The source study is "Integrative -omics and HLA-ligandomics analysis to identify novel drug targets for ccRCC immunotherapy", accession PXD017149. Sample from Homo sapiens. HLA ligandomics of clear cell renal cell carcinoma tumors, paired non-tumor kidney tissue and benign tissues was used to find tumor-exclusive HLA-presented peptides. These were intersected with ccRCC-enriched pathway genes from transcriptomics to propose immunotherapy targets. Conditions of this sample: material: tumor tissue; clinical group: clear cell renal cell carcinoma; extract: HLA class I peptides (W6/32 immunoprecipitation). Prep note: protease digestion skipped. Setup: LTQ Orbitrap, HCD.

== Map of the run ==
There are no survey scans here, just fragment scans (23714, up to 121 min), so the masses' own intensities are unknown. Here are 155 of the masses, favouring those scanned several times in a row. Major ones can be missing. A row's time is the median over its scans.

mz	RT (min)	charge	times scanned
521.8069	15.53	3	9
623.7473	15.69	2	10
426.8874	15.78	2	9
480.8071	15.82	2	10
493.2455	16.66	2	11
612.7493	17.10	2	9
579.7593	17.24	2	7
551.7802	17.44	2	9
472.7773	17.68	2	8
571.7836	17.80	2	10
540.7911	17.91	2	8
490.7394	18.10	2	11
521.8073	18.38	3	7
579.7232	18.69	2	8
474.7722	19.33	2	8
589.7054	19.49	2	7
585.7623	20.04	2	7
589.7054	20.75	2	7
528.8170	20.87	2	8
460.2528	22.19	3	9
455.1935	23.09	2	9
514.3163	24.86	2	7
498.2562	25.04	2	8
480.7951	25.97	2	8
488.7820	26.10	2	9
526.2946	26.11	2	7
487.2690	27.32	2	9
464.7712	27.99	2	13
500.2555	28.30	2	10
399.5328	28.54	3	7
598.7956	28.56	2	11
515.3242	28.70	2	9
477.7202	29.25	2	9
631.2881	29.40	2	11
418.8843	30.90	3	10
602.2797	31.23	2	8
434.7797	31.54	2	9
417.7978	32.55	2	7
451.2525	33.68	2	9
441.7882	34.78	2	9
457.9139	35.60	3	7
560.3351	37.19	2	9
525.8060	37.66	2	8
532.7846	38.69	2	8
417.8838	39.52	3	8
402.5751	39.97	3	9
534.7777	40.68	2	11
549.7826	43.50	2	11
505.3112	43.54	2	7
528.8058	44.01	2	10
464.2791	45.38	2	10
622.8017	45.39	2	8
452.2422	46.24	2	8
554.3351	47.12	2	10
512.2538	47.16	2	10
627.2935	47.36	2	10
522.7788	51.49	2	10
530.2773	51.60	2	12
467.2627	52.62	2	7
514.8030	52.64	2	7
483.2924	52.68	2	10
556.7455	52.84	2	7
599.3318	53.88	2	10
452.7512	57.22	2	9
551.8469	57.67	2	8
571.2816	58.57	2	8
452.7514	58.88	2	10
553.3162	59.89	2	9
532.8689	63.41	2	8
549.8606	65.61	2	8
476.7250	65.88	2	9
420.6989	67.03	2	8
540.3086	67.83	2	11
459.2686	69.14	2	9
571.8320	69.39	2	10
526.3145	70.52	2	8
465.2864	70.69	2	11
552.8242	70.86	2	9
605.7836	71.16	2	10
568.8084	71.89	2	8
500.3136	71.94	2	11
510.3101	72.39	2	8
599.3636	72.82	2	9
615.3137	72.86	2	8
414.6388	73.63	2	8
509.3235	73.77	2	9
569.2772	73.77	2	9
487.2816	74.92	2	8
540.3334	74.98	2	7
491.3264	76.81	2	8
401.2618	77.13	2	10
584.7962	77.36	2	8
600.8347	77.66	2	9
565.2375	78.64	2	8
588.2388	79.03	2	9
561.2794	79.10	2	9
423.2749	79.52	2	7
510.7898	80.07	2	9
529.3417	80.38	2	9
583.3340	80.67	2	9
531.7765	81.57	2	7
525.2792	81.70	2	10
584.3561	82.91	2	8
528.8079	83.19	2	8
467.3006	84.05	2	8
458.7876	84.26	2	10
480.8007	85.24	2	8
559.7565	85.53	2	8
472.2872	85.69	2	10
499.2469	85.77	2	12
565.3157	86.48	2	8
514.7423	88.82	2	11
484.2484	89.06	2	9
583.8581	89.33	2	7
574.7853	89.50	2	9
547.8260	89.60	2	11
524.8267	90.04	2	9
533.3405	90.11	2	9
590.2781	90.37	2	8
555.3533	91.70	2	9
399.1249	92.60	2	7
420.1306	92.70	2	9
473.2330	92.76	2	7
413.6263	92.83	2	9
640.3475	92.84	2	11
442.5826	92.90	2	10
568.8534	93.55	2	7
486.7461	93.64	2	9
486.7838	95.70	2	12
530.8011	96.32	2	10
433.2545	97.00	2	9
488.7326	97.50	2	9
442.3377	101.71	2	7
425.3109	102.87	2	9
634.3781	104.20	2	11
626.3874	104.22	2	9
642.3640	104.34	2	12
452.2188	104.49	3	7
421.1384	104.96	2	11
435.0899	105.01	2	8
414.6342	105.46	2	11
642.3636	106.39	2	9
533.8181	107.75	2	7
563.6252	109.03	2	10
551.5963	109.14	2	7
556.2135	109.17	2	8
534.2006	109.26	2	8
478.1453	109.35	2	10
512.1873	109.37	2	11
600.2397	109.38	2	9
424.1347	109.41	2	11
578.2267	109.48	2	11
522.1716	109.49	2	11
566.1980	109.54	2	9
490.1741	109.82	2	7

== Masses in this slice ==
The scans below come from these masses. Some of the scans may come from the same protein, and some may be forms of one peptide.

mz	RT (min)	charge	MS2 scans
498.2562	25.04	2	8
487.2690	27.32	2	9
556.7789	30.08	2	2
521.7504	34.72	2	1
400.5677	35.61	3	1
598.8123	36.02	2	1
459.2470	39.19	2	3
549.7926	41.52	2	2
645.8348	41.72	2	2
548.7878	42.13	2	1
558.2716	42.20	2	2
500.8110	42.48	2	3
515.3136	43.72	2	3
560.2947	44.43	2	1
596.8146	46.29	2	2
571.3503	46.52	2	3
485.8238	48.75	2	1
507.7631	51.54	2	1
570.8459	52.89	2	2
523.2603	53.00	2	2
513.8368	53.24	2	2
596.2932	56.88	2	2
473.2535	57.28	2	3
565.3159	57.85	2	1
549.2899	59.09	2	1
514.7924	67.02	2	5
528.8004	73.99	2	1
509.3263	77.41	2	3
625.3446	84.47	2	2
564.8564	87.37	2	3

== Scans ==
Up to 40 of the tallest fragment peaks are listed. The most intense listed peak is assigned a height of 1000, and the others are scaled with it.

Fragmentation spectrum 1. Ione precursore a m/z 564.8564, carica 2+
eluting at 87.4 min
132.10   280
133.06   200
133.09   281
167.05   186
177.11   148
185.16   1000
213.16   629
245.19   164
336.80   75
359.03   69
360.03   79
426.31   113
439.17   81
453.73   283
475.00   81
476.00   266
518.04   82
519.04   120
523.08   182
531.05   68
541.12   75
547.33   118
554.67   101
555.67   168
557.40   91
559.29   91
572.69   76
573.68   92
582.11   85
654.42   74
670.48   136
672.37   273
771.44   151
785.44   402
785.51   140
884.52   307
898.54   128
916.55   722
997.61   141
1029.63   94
ID: VLMDLKALLL (confidence 99%)
From: Probable ATP-dependent RNA helicase DDX41 (DDX41, Q9UJV9)
Peaks accounted for:
y1 132.10
y2 245.19
y5 557.40
y6 670.48
y7 785.51
y8 916.55
y9 1029.63
b2 213.16
b7 771.44
b8 884.52
b9 997.61
y8-H2O 898.54
a2 185.16
int(LKAL) 426.31

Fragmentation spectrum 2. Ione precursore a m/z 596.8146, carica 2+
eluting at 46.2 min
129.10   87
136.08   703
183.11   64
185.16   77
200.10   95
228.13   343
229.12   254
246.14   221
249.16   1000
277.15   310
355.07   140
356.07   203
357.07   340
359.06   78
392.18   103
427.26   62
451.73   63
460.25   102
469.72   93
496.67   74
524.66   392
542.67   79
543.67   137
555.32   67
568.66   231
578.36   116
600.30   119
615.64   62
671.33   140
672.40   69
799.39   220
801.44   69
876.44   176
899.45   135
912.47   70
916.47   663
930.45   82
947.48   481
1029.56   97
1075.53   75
ID: YLDEKNLAQV (confidence 99%)
From: Formimidoyltransferase-cyclodeaminase (FTCD, O95954)
Peaks accounted for:
y2 246.14
y6 672.40
y7 801.44
y8 916.47
y9 1029.56
b2 277.15
b3 392.18
b7 876.44
b8 947.48
b9 1075.53
y2-H2O 228.13
y2-NH3 229.12
y8-NH3 899.45
b8-NH3 930.45
a2 249.16
int(AQ) 200.10
int(KNLA) 427.26
imm Y 136.08

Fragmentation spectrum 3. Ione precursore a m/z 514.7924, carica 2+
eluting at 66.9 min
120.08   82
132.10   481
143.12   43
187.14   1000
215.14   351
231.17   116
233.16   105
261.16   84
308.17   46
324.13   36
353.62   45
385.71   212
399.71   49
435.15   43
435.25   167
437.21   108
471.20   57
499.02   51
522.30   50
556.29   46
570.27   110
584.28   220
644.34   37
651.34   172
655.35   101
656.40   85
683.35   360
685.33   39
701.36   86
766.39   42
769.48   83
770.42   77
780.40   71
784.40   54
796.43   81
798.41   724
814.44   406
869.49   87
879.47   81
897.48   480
ID: TLLGHEFVL (confidence 99%)
From: Cell division cycle protein 27 homolog (CDC27, P30260)
Peaks accounted for:
y1 132.10
y2 231.17
y5 644.34
y6 701.36
y7 814.44
b2 215.14
b5 522.30
b6 651.34
b7 798.41
b7++ 399.71
b8 897.48
y6-H2O 683.35
y7-H2O 796.43
b7-H2O 780.40
b8-H2O 879.47
a2 187.14
a7 770.42
a8 869.49
int(LGH) 308.17
int(GHE) 324.13
int(LGHE) 437.21
int(GHEF) 471.20
imm F 120.08

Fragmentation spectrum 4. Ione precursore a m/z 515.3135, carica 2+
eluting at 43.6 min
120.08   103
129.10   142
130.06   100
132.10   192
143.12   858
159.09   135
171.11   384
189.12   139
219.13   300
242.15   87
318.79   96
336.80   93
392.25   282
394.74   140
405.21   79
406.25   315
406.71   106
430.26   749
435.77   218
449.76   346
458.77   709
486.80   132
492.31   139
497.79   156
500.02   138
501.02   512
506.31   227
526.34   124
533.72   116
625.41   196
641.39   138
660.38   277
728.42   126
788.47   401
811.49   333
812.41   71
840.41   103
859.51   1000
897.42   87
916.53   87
ID: GLAKRVWSL (confidence 99%)
From: Protein PAXX (PAXX, Q9BUH6)
Peaks accounted for:
y1 132.10
y2 219.13
y3 405.21
y5 660.38
y6 788.47
y6++ 394.74
y7 859.51
y7++ 430.26
y8++ 486.80
b2 171.11
b3 242.15
b5 526.34
b6 625.41
b7 811.49
b7++ 406.25
b8++ 449.76
a2 143.12
precursor-H2O++ 506.31
imm W 159.09

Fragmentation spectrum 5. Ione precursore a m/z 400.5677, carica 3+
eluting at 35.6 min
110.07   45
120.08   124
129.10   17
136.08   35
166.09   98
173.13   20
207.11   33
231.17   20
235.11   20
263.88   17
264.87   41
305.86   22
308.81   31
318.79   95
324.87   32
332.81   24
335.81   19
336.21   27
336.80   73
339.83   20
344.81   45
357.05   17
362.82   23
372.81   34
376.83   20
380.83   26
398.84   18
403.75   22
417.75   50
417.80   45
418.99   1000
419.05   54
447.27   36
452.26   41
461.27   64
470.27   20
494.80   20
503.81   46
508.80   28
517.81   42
ID: ARLEKVHSLF (confidence 90%)
From: Spliceosome associated factor 3, U4/U6 recycling protein (SART3, Q15020)
Peaks accounted for:
y1 166.09
b4 470.27
b7++ 417.75
b8++ 461.27
b9++ 517.81
b4-H2O 452.26
b9-H2O++ 508.80
imm H 110.07
imm F 120.08

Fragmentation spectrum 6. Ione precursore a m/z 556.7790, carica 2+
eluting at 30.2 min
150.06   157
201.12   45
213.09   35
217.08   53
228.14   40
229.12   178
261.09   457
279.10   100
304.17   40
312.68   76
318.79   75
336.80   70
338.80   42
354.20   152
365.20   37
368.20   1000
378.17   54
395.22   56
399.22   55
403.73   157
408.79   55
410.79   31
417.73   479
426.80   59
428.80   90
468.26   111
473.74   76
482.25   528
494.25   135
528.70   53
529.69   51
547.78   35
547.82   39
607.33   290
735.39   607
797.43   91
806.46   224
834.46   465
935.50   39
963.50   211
ID: ARHELQVEM (confidence 99%)
From: Protein diaphanous homolog 1 (DIAPH1, O60610)
Peaks accounted for:
y1 150.06
y2 279.10
y3 378.17
b2 228.14
b3 365.20
b4 494.25
b5 607.33
b5++ 304.17
b6 735.39
b6++ 368.20
b7 834.46
b7++ 417.73
b8 963.50
b8++ 482.25
y2-H2O 261.09
b8-NH3++ 473.74
a7 806.46
a8 935.50
precursor-H2O++ 547.78
int(VE-CO) 201.12
int(VE) 229.12

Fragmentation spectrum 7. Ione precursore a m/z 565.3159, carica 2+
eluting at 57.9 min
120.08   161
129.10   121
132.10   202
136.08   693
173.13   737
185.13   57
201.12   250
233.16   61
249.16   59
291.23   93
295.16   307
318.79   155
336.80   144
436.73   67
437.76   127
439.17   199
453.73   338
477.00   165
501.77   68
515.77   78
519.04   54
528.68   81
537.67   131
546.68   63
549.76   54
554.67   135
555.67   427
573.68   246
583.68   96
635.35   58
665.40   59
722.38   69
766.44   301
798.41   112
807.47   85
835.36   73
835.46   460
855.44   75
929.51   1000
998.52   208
ID: SLYTRTLYL (confidence 99%)
From: Alkaline ceramidase 3 (ACER3, Q9NUN7)
Peaks accounted for:
y1 132.10
y2 295.16
y5 665.40
y6 766.44
y7 929.51
b2 201.12
b6 722.38
b7 835.46
b8 998.52
a2 173.13
a7 807.47
imm Y 136.08

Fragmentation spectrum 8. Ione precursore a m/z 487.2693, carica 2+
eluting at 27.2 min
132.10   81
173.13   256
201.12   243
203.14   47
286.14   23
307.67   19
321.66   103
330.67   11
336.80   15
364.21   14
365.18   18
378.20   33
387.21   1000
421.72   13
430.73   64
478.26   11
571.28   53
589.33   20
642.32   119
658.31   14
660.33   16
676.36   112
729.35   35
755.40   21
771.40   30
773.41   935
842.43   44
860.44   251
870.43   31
ID: ISPSRTEAL (confidence 99%)
From: HLA class II histocompatibility antigen, DQ beta 2 chain (HLA-DQB2, P05538) (or a close relative)
Peaks accounted for:
y1 132.10
y2 203.14
y5 589.33
y6 676.36
y7 773.41
y7++ 387.21
y8 860.44
y8++ 430.73
b2 201.12
b7 771.40
b8 842.43
b8++ 421.72
y7-H2O 755.40
y7-H2O++ 378.20
a2 173.13
precursor-H2O++ 478.26
int(PSRTE) 571.28
int(PSRTEA) 642.32

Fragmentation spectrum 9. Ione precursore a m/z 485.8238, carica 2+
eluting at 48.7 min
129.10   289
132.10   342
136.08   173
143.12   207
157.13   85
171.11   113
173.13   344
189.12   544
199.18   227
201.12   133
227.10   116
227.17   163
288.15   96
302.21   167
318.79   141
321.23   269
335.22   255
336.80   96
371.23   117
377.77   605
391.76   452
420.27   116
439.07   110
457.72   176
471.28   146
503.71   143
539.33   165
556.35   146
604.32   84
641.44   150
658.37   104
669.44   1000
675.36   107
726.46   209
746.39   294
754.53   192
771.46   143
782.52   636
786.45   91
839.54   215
ID: KRTGLLIGL (confidence 99%)
From: Protein ELYS (AHCTF1, Q8WYP5)
Peaks accounted for:
y1 132.10
y2 189.12
y3 302.21
b5 556.35
b6 669.44
b6++ 335.22
b7 782.52
b7++ 391.76
b8 839.54
b8++ 420.27
y2-H2O 171.11
b5-NH3 539.33
a6 641.44
a7 754.53
int(LL-CO) 199.18
int(LL) 227.17

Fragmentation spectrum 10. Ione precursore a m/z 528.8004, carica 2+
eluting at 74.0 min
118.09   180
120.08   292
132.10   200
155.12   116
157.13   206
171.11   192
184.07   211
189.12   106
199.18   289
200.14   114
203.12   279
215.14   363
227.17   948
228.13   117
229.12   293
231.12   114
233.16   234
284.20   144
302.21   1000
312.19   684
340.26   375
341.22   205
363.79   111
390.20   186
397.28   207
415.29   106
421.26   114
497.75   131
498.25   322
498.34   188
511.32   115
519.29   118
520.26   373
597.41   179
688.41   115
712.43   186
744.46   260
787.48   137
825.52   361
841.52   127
ID: LLGGLGLGEEV (confidence 90%); LLGGLPESGTI (confidence 5%)
The fragments do not clearly separate these candidates.
From: Pancreatic secretory granule membrane major glycoprotein GP2 (GP2, P55259)
Peaks accounted for, assuming the first:
y1 118.09
b2 227.17
b3 284.20
b4 341.22
b6 511.32
y2-H2O 229.12
a2 199.18
int(LGG) 228.13
Further peaks fit a co-eluting peptide: VMLDVPIRL (2+, m/z 528.32): y1 132.10, b2 231.12, y4 498.34, y5 597.41, y6 712.43, y7 825.52

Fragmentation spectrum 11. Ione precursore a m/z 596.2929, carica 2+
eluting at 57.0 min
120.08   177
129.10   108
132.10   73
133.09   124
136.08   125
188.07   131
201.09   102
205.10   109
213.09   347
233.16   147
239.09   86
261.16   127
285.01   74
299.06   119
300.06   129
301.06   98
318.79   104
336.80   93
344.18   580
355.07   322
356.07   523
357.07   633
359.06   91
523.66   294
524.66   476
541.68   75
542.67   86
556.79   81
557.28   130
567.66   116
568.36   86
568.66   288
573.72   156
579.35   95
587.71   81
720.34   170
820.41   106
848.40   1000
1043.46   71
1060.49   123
ID: VRWDYQPDI (confidence 95%)
From: E3 ubiquitin-protein ligase RNF113A (RNF113A, O15541) (or a close relative)
Peaks accounted for:
y1 132.10
y3 344.18
b4 557.28
b5 720.34
b6 848.40
b8 1060.49
b8-NH3 1043.46
a6 820.41
imm Y 136.08

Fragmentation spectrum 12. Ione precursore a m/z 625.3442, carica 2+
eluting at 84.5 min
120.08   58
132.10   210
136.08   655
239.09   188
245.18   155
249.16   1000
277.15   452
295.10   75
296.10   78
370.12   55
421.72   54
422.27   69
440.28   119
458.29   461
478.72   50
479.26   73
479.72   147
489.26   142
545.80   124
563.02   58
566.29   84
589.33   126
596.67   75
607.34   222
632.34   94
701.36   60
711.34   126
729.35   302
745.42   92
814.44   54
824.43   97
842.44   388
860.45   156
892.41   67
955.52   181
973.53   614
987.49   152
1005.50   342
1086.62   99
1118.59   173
ID: YLLDLHSYLL (confidence 99%)
From: E3 ubiquitin-protein ligase MARCHF6 (MARCHF6, O60337)
Peaks accounted for:
y1 132.10
y2 245.18
y5 632.34
y6 745.42
y7 860.45
y8 973.53
y9 1086.62
b2 277.15
b7 842.44
b7++ 421.72
b8 1005.50
b9 1118.59
y8-H2O 955.52
b7-H2O 824.43
b8-H2O 987.49
a2 249.16
a7 814.44
int(LDLH) 479.26
imm Y 136.08

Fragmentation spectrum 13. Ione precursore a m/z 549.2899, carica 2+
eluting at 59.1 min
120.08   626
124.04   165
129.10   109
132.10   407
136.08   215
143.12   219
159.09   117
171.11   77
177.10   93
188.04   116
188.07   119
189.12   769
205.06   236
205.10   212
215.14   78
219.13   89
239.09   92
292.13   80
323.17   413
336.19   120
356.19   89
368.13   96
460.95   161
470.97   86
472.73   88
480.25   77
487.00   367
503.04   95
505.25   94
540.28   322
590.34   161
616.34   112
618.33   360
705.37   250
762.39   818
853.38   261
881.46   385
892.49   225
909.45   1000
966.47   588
ID: GRYGAISGFGL (confidence 99%)
From: NEDD4 family-interacting protein 1 (NDFIP1, Q9BT67)
Peaks accounted for:
y1 132.10
y2 189.12
y3 336.19
y5 480.25
b5 505.25
b6 618.33
b7 705.37
b8 762.39
b9 909.45
b10 966.47
y2-H2O 171.11
a6 590.34
a9 881.46
precursor-H2O++ 540.28
int(GF-CO) 177.10
int(GF) 205.10
int(YGA) 292.13
imm F 120.08
imm Y 136.08
Further peaks fit a co-eluting peptide: GM[Oxidation]YIFLHTV (2+, m/z 548.78): b2 205.06, y2 219.13, y3 356.19, b3 368.13, y5 616.34, y7 892.49

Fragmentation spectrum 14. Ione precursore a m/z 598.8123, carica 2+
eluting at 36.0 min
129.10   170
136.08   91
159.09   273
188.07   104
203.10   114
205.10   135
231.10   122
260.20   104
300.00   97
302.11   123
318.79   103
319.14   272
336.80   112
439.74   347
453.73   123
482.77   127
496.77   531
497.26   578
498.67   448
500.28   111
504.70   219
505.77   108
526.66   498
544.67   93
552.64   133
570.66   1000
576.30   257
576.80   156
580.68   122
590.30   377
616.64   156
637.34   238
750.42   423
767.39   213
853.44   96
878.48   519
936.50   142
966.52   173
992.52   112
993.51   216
ID: TELRHLQNW (confidence 99%)
From: Coiled-coil domain-containing protein 102B (CCDC102B, Q68D86)
Peaks accounted for:
y1 205.10
y2 319.14
y6 853.44
y7 966.52
b2 231.10
b4 500.28
b5 637.34
b6 750.42
b7 878.48
b7++ 439.74
b8 992.52
b8++ 496.77
y2-NH3 302.11
a2 203.10
precursor-NH3++ 590.30
imm W 159.09

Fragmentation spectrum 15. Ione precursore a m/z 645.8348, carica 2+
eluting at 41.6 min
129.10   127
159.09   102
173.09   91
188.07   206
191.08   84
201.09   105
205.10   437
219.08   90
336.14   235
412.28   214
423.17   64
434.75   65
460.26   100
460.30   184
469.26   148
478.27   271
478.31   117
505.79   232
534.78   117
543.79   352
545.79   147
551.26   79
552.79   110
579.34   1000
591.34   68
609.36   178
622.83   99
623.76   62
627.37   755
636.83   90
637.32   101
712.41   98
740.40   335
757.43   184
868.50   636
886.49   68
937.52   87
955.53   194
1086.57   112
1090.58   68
ID: AEGVRNIKSMW (confidence 99%)
From: Caldesmon (CALD1, Q05682)
Peaks accounted for:
y1 205.10
y2 336.14
y3 423.17
y4 551.26
y9 1090.58
y9++ 545.79
b2 201.09
b7 740.40
b8 868.50
b8++ 434.75
b9 955.53
b9++ 478.27
b10 1086.57
b10++ 543.79
b9-H2O 937.52
b9-H2O++ 469.26
b10-H2O++ 534.78
a2 173.09
a7 712.41
precursor-H2O++ 636.83
precursor-NH3++ 637.32
int(SM-CO) 191.08
int(SM) 219.08
int(IKSM) 460.26
imm W 159.09

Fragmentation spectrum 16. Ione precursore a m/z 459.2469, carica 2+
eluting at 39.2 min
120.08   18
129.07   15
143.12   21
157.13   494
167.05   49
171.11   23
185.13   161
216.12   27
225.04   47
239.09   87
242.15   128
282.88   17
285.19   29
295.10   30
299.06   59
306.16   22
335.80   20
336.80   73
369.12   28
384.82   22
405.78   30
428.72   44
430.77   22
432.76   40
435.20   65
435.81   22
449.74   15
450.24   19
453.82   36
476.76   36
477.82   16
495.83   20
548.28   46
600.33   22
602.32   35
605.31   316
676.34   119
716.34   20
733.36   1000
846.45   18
ID: ALGAGIERM (confidence 99%)
From: Heterogeneous nuclear ribonucleoprotein M (HNRNPM, P52272)
Peaks accounted for:
y2 306.16
y3 435.20
y4 548.28
y5 605.31
y6 676.34
y7 733.36
y8 846.45
b2 185.13
b3 242.15
y7-NH3 716.34
a2 157.13
precursor-H2O++ 450.24
int(GA) 129.07
int(LG-CO) 143.12
int(LG) 171.11

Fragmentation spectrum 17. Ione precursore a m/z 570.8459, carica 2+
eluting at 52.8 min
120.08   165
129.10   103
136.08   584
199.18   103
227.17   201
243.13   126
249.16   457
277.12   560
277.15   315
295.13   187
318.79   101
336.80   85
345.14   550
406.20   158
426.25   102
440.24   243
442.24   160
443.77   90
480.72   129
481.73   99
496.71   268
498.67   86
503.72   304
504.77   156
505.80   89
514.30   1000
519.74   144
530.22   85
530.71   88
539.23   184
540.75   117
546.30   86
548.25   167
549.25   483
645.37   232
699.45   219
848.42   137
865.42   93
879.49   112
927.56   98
ID: GRLDAVLQRI (confidence 60%)
From: Protein PML (PML, P29590), if the peptide is right
Peaks accounted for:
y6 699.45
y8 927.56
b4 442.24

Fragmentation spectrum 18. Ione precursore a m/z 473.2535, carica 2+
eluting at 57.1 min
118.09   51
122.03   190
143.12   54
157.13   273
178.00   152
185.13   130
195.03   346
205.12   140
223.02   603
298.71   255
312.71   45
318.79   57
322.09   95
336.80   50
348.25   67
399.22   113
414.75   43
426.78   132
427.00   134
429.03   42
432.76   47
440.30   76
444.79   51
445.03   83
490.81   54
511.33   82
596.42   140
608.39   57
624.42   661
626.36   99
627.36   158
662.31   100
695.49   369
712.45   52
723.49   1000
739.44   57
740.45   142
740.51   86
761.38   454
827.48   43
ID: AIVREGDSV (confidence 99%)
From: B-cell receptor CD22 (CD22, P20273)
Peaks accounted for:
y1 118.09
y2 205.12
y6 662.31
y7 761.38
b2 185.13
b4 440.30
b6 626.36
a2 157.13

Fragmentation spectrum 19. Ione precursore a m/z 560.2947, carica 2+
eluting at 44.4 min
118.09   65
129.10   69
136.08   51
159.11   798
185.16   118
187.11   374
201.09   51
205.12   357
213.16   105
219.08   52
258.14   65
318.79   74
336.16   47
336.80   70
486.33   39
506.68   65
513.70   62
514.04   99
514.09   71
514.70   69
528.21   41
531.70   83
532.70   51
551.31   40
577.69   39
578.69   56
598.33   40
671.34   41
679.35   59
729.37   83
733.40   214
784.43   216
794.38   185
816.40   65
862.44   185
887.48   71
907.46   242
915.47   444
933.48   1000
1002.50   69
ID: SVAEGRALMSV (confidence 99%)
From: Probable ATP-dependent RNA helicase DDX41 (DDX41, Q9UJV9)
Peaks accounted for:
y1 118.09
y2 205.12
y3 336.16
y7 733.40
y8 862.44
y9 933.48
b2 187.11
b3 258.14
b7 671.34
b8 784.43
b9 915.47
b10 1002.50
a2 159.11
a9 887.48
int(AE) 201.09
int(MS) 219.08

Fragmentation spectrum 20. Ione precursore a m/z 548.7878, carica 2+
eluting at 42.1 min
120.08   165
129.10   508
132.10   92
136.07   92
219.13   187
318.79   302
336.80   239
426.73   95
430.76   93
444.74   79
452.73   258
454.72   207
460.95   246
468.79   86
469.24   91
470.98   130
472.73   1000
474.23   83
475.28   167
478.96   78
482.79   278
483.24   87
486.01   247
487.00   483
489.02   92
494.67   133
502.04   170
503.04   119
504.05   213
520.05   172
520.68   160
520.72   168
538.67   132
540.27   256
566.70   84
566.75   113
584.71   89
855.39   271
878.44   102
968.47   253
ID: KLCEKEFSL (confidence 99%)
From: RUN and FYVE domain-containing protein 2 (RUFY2, Q8WXA3)
Peaks accounted for:
y1 132.10
y2 219.13
y7 855.39
y8 968.47
b4 474.23
b7 878.44
b8++ 483.24
precursor-NH3++ 540.27
imm F 120.08

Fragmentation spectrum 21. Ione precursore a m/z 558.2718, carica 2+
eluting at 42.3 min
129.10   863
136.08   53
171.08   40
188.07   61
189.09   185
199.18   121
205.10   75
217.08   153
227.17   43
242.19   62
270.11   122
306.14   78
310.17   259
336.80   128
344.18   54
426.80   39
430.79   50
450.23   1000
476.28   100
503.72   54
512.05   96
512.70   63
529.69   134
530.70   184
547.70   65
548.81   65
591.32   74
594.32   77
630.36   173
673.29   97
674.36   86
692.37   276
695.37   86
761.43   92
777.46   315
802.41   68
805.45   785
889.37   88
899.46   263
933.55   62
ID: SEPGDPKVTW (confidence 99%)
From: Rho GTPase-activating protein 31 (ARHGAP31, Q2M1Z3)
Peaks accounted for:
y1 205.10
y2 306.14
y5 630.36
y7 802.41
y8 899.46
y8++ 450.23
b2 217.08
a2 189.09
int(PGD) 270.11
int(PGDPKV) 594.32
Further peaks fit a co-eluting peptide: GRYTITIKY (2+, m/z 557.82): y2 310.17, b5 591.32, b6 692.37, b7 805.45, b8 933.55

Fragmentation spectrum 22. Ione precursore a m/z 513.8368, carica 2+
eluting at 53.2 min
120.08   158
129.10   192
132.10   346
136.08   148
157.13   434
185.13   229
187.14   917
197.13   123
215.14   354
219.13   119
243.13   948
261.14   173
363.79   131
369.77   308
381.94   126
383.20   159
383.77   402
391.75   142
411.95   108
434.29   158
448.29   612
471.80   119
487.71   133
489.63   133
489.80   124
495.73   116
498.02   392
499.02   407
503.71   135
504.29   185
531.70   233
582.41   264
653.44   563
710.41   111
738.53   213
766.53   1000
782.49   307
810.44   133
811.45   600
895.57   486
ID: KRLAIALEL (confidence 95%); RLAIKALEL (confidence 5%)
The fragments do not clearly separate these candidates.
From: ATP-binding cassette sub-family G member 1 (ABCG1, P45844) (or a close relative)
Peaks accounted for, assuming the first:
y1 132.10
y2 261.14
b5 582.41
b6 653.44
b7 766.53
b7++ 383.77
b8 895.57
b8++ 448.29
y2-H2O 243.13
a7 738.53
int(LA-CO) 157.13
int(LA) 185.13

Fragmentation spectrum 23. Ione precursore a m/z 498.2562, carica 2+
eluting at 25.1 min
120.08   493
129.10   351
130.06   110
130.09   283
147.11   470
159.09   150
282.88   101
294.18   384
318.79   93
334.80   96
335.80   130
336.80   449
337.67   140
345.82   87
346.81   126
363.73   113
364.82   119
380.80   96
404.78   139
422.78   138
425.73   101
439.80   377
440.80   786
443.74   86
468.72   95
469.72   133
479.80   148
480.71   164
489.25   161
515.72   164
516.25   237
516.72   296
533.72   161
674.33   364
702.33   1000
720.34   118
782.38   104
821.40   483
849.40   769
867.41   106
ID: GRTGGSWFK (confidence 99%)
From: Sodium/potassium-transporting ATPase subunit beta-1 (ATP1B1, P05026)
Peaks accounted for:
y1 147.11
y2 294.18
y7 782.38
b6 516.25
b7 702.33
b8 849.40
y1-H2O 129.10
y1-NH3 130.09
a7 674.33
a8 821.40
precursor-H2O++ 489.25
imm F 120.08
imm W 159.09

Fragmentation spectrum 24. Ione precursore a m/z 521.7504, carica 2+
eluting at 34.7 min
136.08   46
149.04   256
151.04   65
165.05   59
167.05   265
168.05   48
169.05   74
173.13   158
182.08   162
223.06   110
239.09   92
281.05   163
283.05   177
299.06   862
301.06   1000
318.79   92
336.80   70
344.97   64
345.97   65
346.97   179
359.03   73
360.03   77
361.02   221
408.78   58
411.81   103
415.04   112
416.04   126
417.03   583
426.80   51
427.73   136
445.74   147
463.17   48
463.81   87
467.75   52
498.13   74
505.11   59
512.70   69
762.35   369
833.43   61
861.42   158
ID: GRGQFSEVY (confidence 50%)
From: Serine/threonine-protein kinase Nek6 (NEK6, Q9HC98) (or a close relative), if the peptide is right
Peaks accounted for:
y1 182.08
b7 762.35
b8 861.42
a8 833.43
imm Y 136.08

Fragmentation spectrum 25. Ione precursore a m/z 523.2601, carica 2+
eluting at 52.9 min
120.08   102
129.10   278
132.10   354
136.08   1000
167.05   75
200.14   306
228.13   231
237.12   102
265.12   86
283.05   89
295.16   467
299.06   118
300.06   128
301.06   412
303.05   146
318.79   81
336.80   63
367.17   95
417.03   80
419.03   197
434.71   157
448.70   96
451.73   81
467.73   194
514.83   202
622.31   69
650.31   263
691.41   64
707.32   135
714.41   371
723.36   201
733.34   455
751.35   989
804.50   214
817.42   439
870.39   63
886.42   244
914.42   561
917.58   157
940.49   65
ID: GRFGTMTYL (confidence 90%)
From: Phosphorylase b kinase regulatory subunit alpha, skeletal muscle isoform (PHKA1, P46020)
Peaks accounted for:
y1 132.10
y2 295.16
b6 650.31
b7 751.35
b8 914.42
b7-H2O 733.34
b7-H2O++ 367.17
b8-H2O++ 448.70
a6 622.31
a7 723.36
a8 886.42
int(TY-CO) 237.12
int(TY) 265.12
imm F 120.08
imm Y 136.08

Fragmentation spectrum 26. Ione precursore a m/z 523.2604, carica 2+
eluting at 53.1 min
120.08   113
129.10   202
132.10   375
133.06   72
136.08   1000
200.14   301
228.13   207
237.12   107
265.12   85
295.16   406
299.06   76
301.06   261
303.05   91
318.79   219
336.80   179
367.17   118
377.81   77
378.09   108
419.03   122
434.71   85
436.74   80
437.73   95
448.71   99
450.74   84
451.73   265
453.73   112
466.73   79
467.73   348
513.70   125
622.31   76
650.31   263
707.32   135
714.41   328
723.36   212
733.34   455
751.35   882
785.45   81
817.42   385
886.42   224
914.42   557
Same precursor as scan 25 and at about the same time. The peaks in common include that scan's b6, b7, b8, y1 and y2.
ID: GRFGTMTYL (confidence 90%)
From: Phosphorylase b kinase regulatory subunit alpha, skeletal muscle isoform (PHKA1, P46020)
Peaks accounted for:
y1 132.10
y2 295.16
b6 650.31
b7 751.35
b8 914.42
b7-H2O 733.34
b7-H2O++ 367.17
b8-H2O++ 448.71
a6 622.31
a7 723.36
a8 886.42
int(TY-CO) 237.12
int(TY) 265.12
imm F 120.08
imm Y 136.08

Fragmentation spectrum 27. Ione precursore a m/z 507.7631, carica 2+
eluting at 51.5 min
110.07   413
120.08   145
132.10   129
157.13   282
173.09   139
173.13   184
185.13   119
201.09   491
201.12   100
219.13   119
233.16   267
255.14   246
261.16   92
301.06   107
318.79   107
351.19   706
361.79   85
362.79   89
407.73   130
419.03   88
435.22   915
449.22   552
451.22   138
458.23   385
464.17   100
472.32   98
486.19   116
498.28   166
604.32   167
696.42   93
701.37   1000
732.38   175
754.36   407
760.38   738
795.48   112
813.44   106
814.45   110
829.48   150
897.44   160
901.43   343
ID: LFDRPMHV (confidence 98%)
From: Heterogeneous nuclear ribonucleoprotein M (HNRNPM, P52272) (or a close relative)
Peaks accounted for:
y2 255.14
y6 754.36
y7 901.43
y7++ 451.22
b2 261.16
b6 760.38
b7 897.44
b7++ 449.22
a2 233.16
a6 732.38
imm H 110.07
imm F 120.08

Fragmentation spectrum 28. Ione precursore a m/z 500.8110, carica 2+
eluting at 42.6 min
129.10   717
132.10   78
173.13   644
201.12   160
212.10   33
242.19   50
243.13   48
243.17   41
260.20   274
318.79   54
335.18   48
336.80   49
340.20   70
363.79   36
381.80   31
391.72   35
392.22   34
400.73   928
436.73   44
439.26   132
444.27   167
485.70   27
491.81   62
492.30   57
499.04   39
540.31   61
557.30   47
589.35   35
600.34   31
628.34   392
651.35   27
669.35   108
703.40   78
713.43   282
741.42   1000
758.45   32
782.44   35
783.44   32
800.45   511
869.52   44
ID: GRTELAIKL (confidence 80%); VSKNQALKL (confidence 10%)
The fragments do not clearly separate these candidates.
From: Vacuolar protein sorting-associated protein 16 homolog (VPS16, Q9H269), if the peptide is right
Peaks accounted for, assuming the first:
y1 132.10
y2 260.20
b5 557.30
b6 628.34
b7 741.42
b8 869.52
y2-H2O 242.19
y2-NH3 243.17
a6 600.34
a7 713.43
precursor-H2O++ 491.81
precursor-NH3++ 492.30
Further peaks fit a co-eluting peptide: SLPNKVTEL (2+, m/z 500.79): b2 201.12, b5 540.31, y5 589.35, y6 703.40, y7 800.45

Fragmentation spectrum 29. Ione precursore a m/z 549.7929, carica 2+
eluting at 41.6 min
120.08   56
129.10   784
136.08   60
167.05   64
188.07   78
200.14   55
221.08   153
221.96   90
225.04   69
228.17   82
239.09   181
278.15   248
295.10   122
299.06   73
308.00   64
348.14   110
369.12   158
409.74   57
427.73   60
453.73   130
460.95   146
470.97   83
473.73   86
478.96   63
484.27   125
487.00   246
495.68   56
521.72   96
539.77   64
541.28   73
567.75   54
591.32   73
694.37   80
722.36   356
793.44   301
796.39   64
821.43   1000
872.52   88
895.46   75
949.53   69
ID: VRTSFMVKM (confidence 98%)
From: Rho GTPase-activating protein 31 (ARHGAP31, Q2M1Z3)
Peaks accounted for:
y2 278.15
b5 591.32
b6 722.36
b7 821.43
b8 949.53
a6 694.37
a7 793.44
precursor-NH3++ 541.28
imm F 120.08

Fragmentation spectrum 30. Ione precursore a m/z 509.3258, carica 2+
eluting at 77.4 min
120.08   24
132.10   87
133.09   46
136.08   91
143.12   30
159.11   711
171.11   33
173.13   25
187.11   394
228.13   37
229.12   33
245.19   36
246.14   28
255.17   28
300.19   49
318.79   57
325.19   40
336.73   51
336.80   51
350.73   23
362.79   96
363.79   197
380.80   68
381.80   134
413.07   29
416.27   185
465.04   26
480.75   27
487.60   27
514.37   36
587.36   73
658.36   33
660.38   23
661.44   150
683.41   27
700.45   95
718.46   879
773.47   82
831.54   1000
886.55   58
ID: SVIGFRILL (confidence 99%)
From: T cell receptor alpha chain constant (TRAC, P01848) (or a close relative)
Peaks accounted for:
y1 132.10
y2 245.19
y4 514.37
y5 661.44
y6 718.46
y7 831.54
y7++ 416.27
b2 187.11
b3 300.19
b6 660.38
b7 773.47
b8 886.55
a2 159.11
int(IG-CO) 143.12
int(IG) 171.11
imm F 120.08

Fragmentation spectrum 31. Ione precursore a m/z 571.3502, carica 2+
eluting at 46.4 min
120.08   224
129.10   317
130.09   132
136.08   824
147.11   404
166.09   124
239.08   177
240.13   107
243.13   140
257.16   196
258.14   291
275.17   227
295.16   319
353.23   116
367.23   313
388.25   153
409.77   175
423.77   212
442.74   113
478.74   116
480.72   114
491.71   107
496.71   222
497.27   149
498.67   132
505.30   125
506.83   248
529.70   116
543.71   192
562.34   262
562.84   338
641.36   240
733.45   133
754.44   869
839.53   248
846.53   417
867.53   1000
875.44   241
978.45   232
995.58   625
ID: ERLELLLQK (confidence 98%)
From: Cohesin subunit SA-1 (STAG1, Q8WVM7) (or a close relative)
Peaks accounted for:
y1 147.11
y2 275.17
y3 388.25
y8++ 506.83
b5 641.36
b6 754.44
b7 867.53
b8 995.58
y1-H2O 129.10
y1-NH3 130.09
y2-H2O 257.16
y2-NH3 258.14
a7 839.53
precursor-H2O++ 562.34
precursor-NH3++ 562.84
int(LE) 243.13

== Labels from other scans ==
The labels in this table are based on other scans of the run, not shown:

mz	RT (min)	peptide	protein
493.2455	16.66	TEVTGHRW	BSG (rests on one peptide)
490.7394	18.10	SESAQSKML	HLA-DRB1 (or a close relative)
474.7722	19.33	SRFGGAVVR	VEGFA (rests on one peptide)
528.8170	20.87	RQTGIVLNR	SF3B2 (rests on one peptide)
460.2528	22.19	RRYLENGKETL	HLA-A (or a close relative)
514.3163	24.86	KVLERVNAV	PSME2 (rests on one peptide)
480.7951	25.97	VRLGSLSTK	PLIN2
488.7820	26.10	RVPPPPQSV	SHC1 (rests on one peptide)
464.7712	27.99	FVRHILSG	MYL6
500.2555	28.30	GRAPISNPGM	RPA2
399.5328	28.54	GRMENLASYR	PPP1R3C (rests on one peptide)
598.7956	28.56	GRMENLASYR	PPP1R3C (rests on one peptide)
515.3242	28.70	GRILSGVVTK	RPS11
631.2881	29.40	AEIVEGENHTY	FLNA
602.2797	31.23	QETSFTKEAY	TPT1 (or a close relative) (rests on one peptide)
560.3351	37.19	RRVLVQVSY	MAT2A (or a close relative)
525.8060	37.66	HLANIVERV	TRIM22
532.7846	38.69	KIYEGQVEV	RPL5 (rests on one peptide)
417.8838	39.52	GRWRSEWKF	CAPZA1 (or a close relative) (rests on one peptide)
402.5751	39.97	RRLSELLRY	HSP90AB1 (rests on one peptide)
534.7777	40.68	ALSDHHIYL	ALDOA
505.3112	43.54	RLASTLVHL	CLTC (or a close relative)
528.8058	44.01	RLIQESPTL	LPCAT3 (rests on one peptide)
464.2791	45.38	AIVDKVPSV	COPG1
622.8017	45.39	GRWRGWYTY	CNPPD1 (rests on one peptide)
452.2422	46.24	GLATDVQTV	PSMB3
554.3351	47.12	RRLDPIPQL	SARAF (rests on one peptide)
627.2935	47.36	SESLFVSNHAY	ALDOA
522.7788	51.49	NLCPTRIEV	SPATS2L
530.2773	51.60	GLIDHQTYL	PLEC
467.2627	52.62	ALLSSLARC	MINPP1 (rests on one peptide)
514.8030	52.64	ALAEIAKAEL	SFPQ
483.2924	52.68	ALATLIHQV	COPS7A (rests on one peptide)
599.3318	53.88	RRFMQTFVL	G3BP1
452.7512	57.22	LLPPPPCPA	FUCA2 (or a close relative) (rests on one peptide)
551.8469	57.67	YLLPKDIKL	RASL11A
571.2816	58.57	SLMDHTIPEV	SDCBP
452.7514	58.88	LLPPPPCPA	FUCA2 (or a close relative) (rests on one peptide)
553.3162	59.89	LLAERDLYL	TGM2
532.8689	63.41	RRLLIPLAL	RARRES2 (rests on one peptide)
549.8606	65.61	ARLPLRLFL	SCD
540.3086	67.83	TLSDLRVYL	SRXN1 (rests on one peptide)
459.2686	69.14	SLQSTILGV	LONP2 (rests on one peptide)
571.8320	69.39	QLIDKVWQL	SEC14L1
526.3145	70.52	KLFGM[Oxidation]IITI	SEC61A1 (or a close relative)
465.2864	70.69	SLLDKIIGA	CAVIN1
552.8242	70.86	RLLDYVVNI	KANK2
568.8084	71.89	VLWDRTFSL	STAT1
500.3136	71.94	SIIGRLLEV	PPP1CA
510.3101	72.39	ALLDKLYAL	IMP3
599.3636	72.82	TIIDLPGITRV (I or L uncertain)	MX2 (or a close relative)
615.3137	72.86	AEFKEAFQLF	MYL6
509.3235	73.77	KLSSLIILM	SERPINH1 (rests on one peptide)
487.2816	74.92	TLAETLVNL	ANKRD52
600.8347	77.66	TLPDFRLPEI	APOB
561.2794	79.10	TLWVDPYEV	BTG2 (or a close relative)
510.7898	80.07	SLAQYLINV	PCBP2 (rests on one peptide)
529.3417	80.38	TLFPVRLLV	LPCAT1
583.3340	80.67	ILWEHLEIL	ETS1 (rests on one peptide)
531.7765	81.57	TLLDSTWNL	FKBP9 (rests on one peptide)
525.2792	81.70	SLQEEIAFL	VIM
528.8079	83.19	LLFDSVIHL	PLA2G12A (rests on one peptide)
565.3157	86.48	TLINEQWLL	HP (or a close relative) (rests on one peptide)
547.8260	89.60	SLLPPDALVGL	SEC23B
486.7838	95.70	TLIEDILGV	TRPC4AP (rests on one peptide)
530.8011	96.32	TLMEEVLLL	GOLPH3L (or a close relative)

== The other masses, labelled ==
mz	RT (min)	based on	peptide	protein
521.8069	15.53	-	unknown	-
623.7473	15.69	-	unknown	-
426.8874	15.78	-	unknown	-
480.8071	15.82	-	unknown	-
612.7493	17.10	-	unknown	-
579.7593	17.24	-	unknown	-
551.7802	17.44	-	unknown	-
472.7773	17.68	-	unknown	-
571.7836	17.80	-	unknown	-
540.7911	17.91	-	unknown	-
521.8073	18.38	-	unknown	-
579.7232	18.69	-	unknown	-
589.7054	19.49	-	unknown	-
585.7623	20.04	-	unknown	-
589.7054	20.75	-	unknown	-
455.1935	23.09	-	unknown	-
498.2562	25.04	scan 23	GRTGGSWFK	ATP1B1
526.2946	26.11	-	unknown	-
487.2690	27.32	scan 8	ISPSRTEAL	HLA-DQB2 (or a close relative)
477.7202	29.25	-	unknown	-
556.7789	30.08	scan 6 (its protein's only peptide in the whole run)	ARHELQVEM	DIAPH1 (rests on one peptide)
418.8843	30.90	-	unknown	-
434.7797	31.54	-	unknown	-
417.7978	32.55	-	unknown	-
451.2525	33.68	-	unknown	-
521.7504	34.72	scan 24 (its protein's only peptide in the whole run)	GRGQFSEVY (uncertain)	NEK6 (or a close relative), if the peptide is right (rests on one peptide)
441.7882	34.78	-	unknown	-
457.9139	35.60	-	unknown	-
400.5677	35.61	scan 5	ARLEKVHSLF	SART3
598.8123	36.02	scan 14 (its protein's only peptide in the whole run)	TELRHLQNW	CCDC102B (rests on one peptide)
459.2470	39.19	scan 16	ALGAGIERM	HNRNPM
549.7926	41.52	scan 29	VRTSFMVKM	ARHGAP31
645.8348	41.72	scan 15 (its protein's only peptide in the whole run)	AEGVRNIKSMW	CALD1 (rests on one peptide)
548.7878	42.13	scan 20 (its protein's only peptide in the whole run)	KLCEKEFSL	RUFY2 (rests on one peptide)
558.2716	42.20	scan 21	SEPGDPKVTW	ARHGAP31
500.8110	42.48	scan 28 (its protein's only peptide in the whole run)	GRTELAIKL (uncertain)	VPS16, if the peptide is right (rests on one peptide)
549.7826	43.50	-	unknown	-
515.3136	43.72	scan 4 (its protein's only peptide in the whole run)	GLAKRVWSL	PAXX (rests on one peptide)
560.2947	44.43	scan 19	SVAEGRALMSV	DDX41
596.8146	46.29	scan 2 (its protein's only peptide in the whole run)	YLDEKNLAQV	FTCD (rests on one peptide)
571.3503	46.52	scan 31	ERLELLLQK	STAG1 (or a close relative)
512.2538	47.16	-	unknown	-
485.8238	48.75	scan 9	KRTGLLIGL	AHCTF1
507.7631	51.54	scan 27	LFDRPMHV	HNRNPM (or a close relative)
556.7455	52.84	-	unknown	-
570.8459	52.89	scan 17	GRLDAVLQRI (uncertain)	PML, if the peptide is right
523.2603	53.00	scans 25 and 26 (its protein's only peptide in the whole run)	GRFGTMTYL	PHKA1 (rests on one peptide)
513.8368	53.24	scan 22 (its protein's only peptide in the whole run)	KRLAIALEL	ABCG1 (or a close relative) (rests on one peptide)
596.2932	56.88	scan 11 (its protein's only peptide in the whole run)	VRWDYQPDI	RNF113A (or a close relative) (rests on one peptide)
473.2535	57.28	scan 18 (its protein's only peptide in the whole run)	AIVREGDSV	CD22 (rests on one peptide)
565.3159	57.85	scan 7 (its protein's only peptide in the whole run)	SLYTRTLYL	ACER3 (rests on one peptide)
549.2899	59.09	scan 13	GRYGAISGFGL	NDFIP1
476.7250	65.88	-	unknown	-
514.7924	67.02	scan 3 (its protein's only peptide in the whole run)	TLLGHEFVL	CDC27 (rests on one peptide)
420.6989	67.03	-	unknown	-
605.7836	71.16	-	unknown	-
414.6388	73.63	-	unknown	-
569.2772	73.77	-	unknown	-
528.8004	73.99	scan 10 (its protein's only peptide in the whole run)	LLGGLGLGEEV	GP2 (rests on one peptide)
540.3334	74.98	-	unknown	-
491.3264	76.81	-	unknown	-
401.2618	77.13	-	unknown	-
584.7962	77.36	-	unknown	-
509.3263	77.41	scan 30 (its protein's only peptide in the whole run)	SVIGFRILL	TRAC (or a close relative) (rests on one peptide)
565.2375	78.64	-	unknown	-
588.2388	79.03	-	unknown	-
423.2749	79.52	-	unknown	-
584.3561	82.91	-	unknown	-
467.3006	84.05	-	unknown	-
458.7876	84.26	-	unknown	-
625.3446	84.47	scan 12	YLLDLHSYLL	MARCHF6
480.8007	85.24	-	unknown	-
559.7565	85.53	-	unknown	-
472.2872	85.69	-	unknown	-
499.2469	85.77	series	probably an ethoxylated polymer, one of a series 44.026 Da apart in neutral mass	-
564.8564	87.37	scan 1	VLMDLKALLL	DDX41
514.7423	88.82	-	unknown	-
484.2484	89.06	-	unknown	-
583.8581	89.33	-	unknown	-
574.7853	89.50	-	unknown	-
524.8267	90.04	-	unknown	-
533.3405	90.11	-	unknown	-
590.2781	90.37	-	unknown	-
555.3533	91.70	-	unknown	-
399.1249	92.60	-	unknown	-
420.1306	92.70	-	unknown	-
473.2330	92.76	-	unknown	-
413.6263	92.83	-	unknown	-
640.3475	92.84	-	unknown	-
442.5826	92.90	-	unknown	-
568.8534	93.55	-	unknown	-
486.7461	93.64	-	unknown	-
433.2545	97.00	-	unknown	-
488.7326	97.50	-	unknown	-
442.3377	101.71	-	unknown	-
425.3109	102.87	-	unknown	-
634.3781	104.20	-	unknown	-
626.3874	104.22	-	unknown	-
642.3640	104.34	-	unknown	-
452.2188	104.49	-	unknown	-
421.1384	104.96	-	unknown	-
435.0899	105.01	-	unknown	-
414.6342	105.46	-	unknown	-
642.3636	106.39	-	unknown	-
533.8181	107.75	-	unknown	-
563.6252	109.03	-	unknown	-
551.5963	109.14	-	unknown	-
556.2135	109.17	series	probably an ethoxylated polymer, one of a series 44.026 Da apart in neutral mass	-
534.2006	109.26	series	probably an ethoxylated polymer, one of a series 44.026 Da apart in neutral mass	-
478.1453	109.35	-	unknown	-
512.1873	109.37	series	probably an ethoxylated polymer, one of a series 44.026 Da apart in neutral mass	-
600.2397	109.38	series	probably an ethoxylated polymer, one of a series 44.026 Da apart in neutral mass	-
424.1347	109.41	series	probably an ethoxylated polymer, one of a series 44.026 Da apart in neutral mass	-
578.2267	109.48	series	probably an ethoxylated polymer, one of a series 44.026 Da apart in neutral mass	-
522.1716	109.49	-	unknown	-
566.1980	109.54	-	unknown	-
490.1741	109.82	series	probably an ethoxylated polymer, one of a series 44.026 Da apart in neutral mass	-

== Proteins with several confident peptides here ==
- Scans 1 and 19: 2 peptides of Probable ATP-dependent RNA helicase DDX41 (DDX41, Q9UJV9). These scans cover residues 119-129 and 544-553 of its 622 residues.
- Scans 16 and 27: 2 peptides of Heterogeneous nuclear ribonucleoprotein M (HNRNPM, P52272). These scans cover residues 269-276 and 599-607 of its 730 residues. 1 of the peptides could also come from a close relative.
- Scans 21 and 29: 2 peptides of Rho GTPase-activating protein 31 (ARHGAP31, Q2M1Z3). These scans cover residues 1135-1144 and 1186-1194 of its 1444 residues.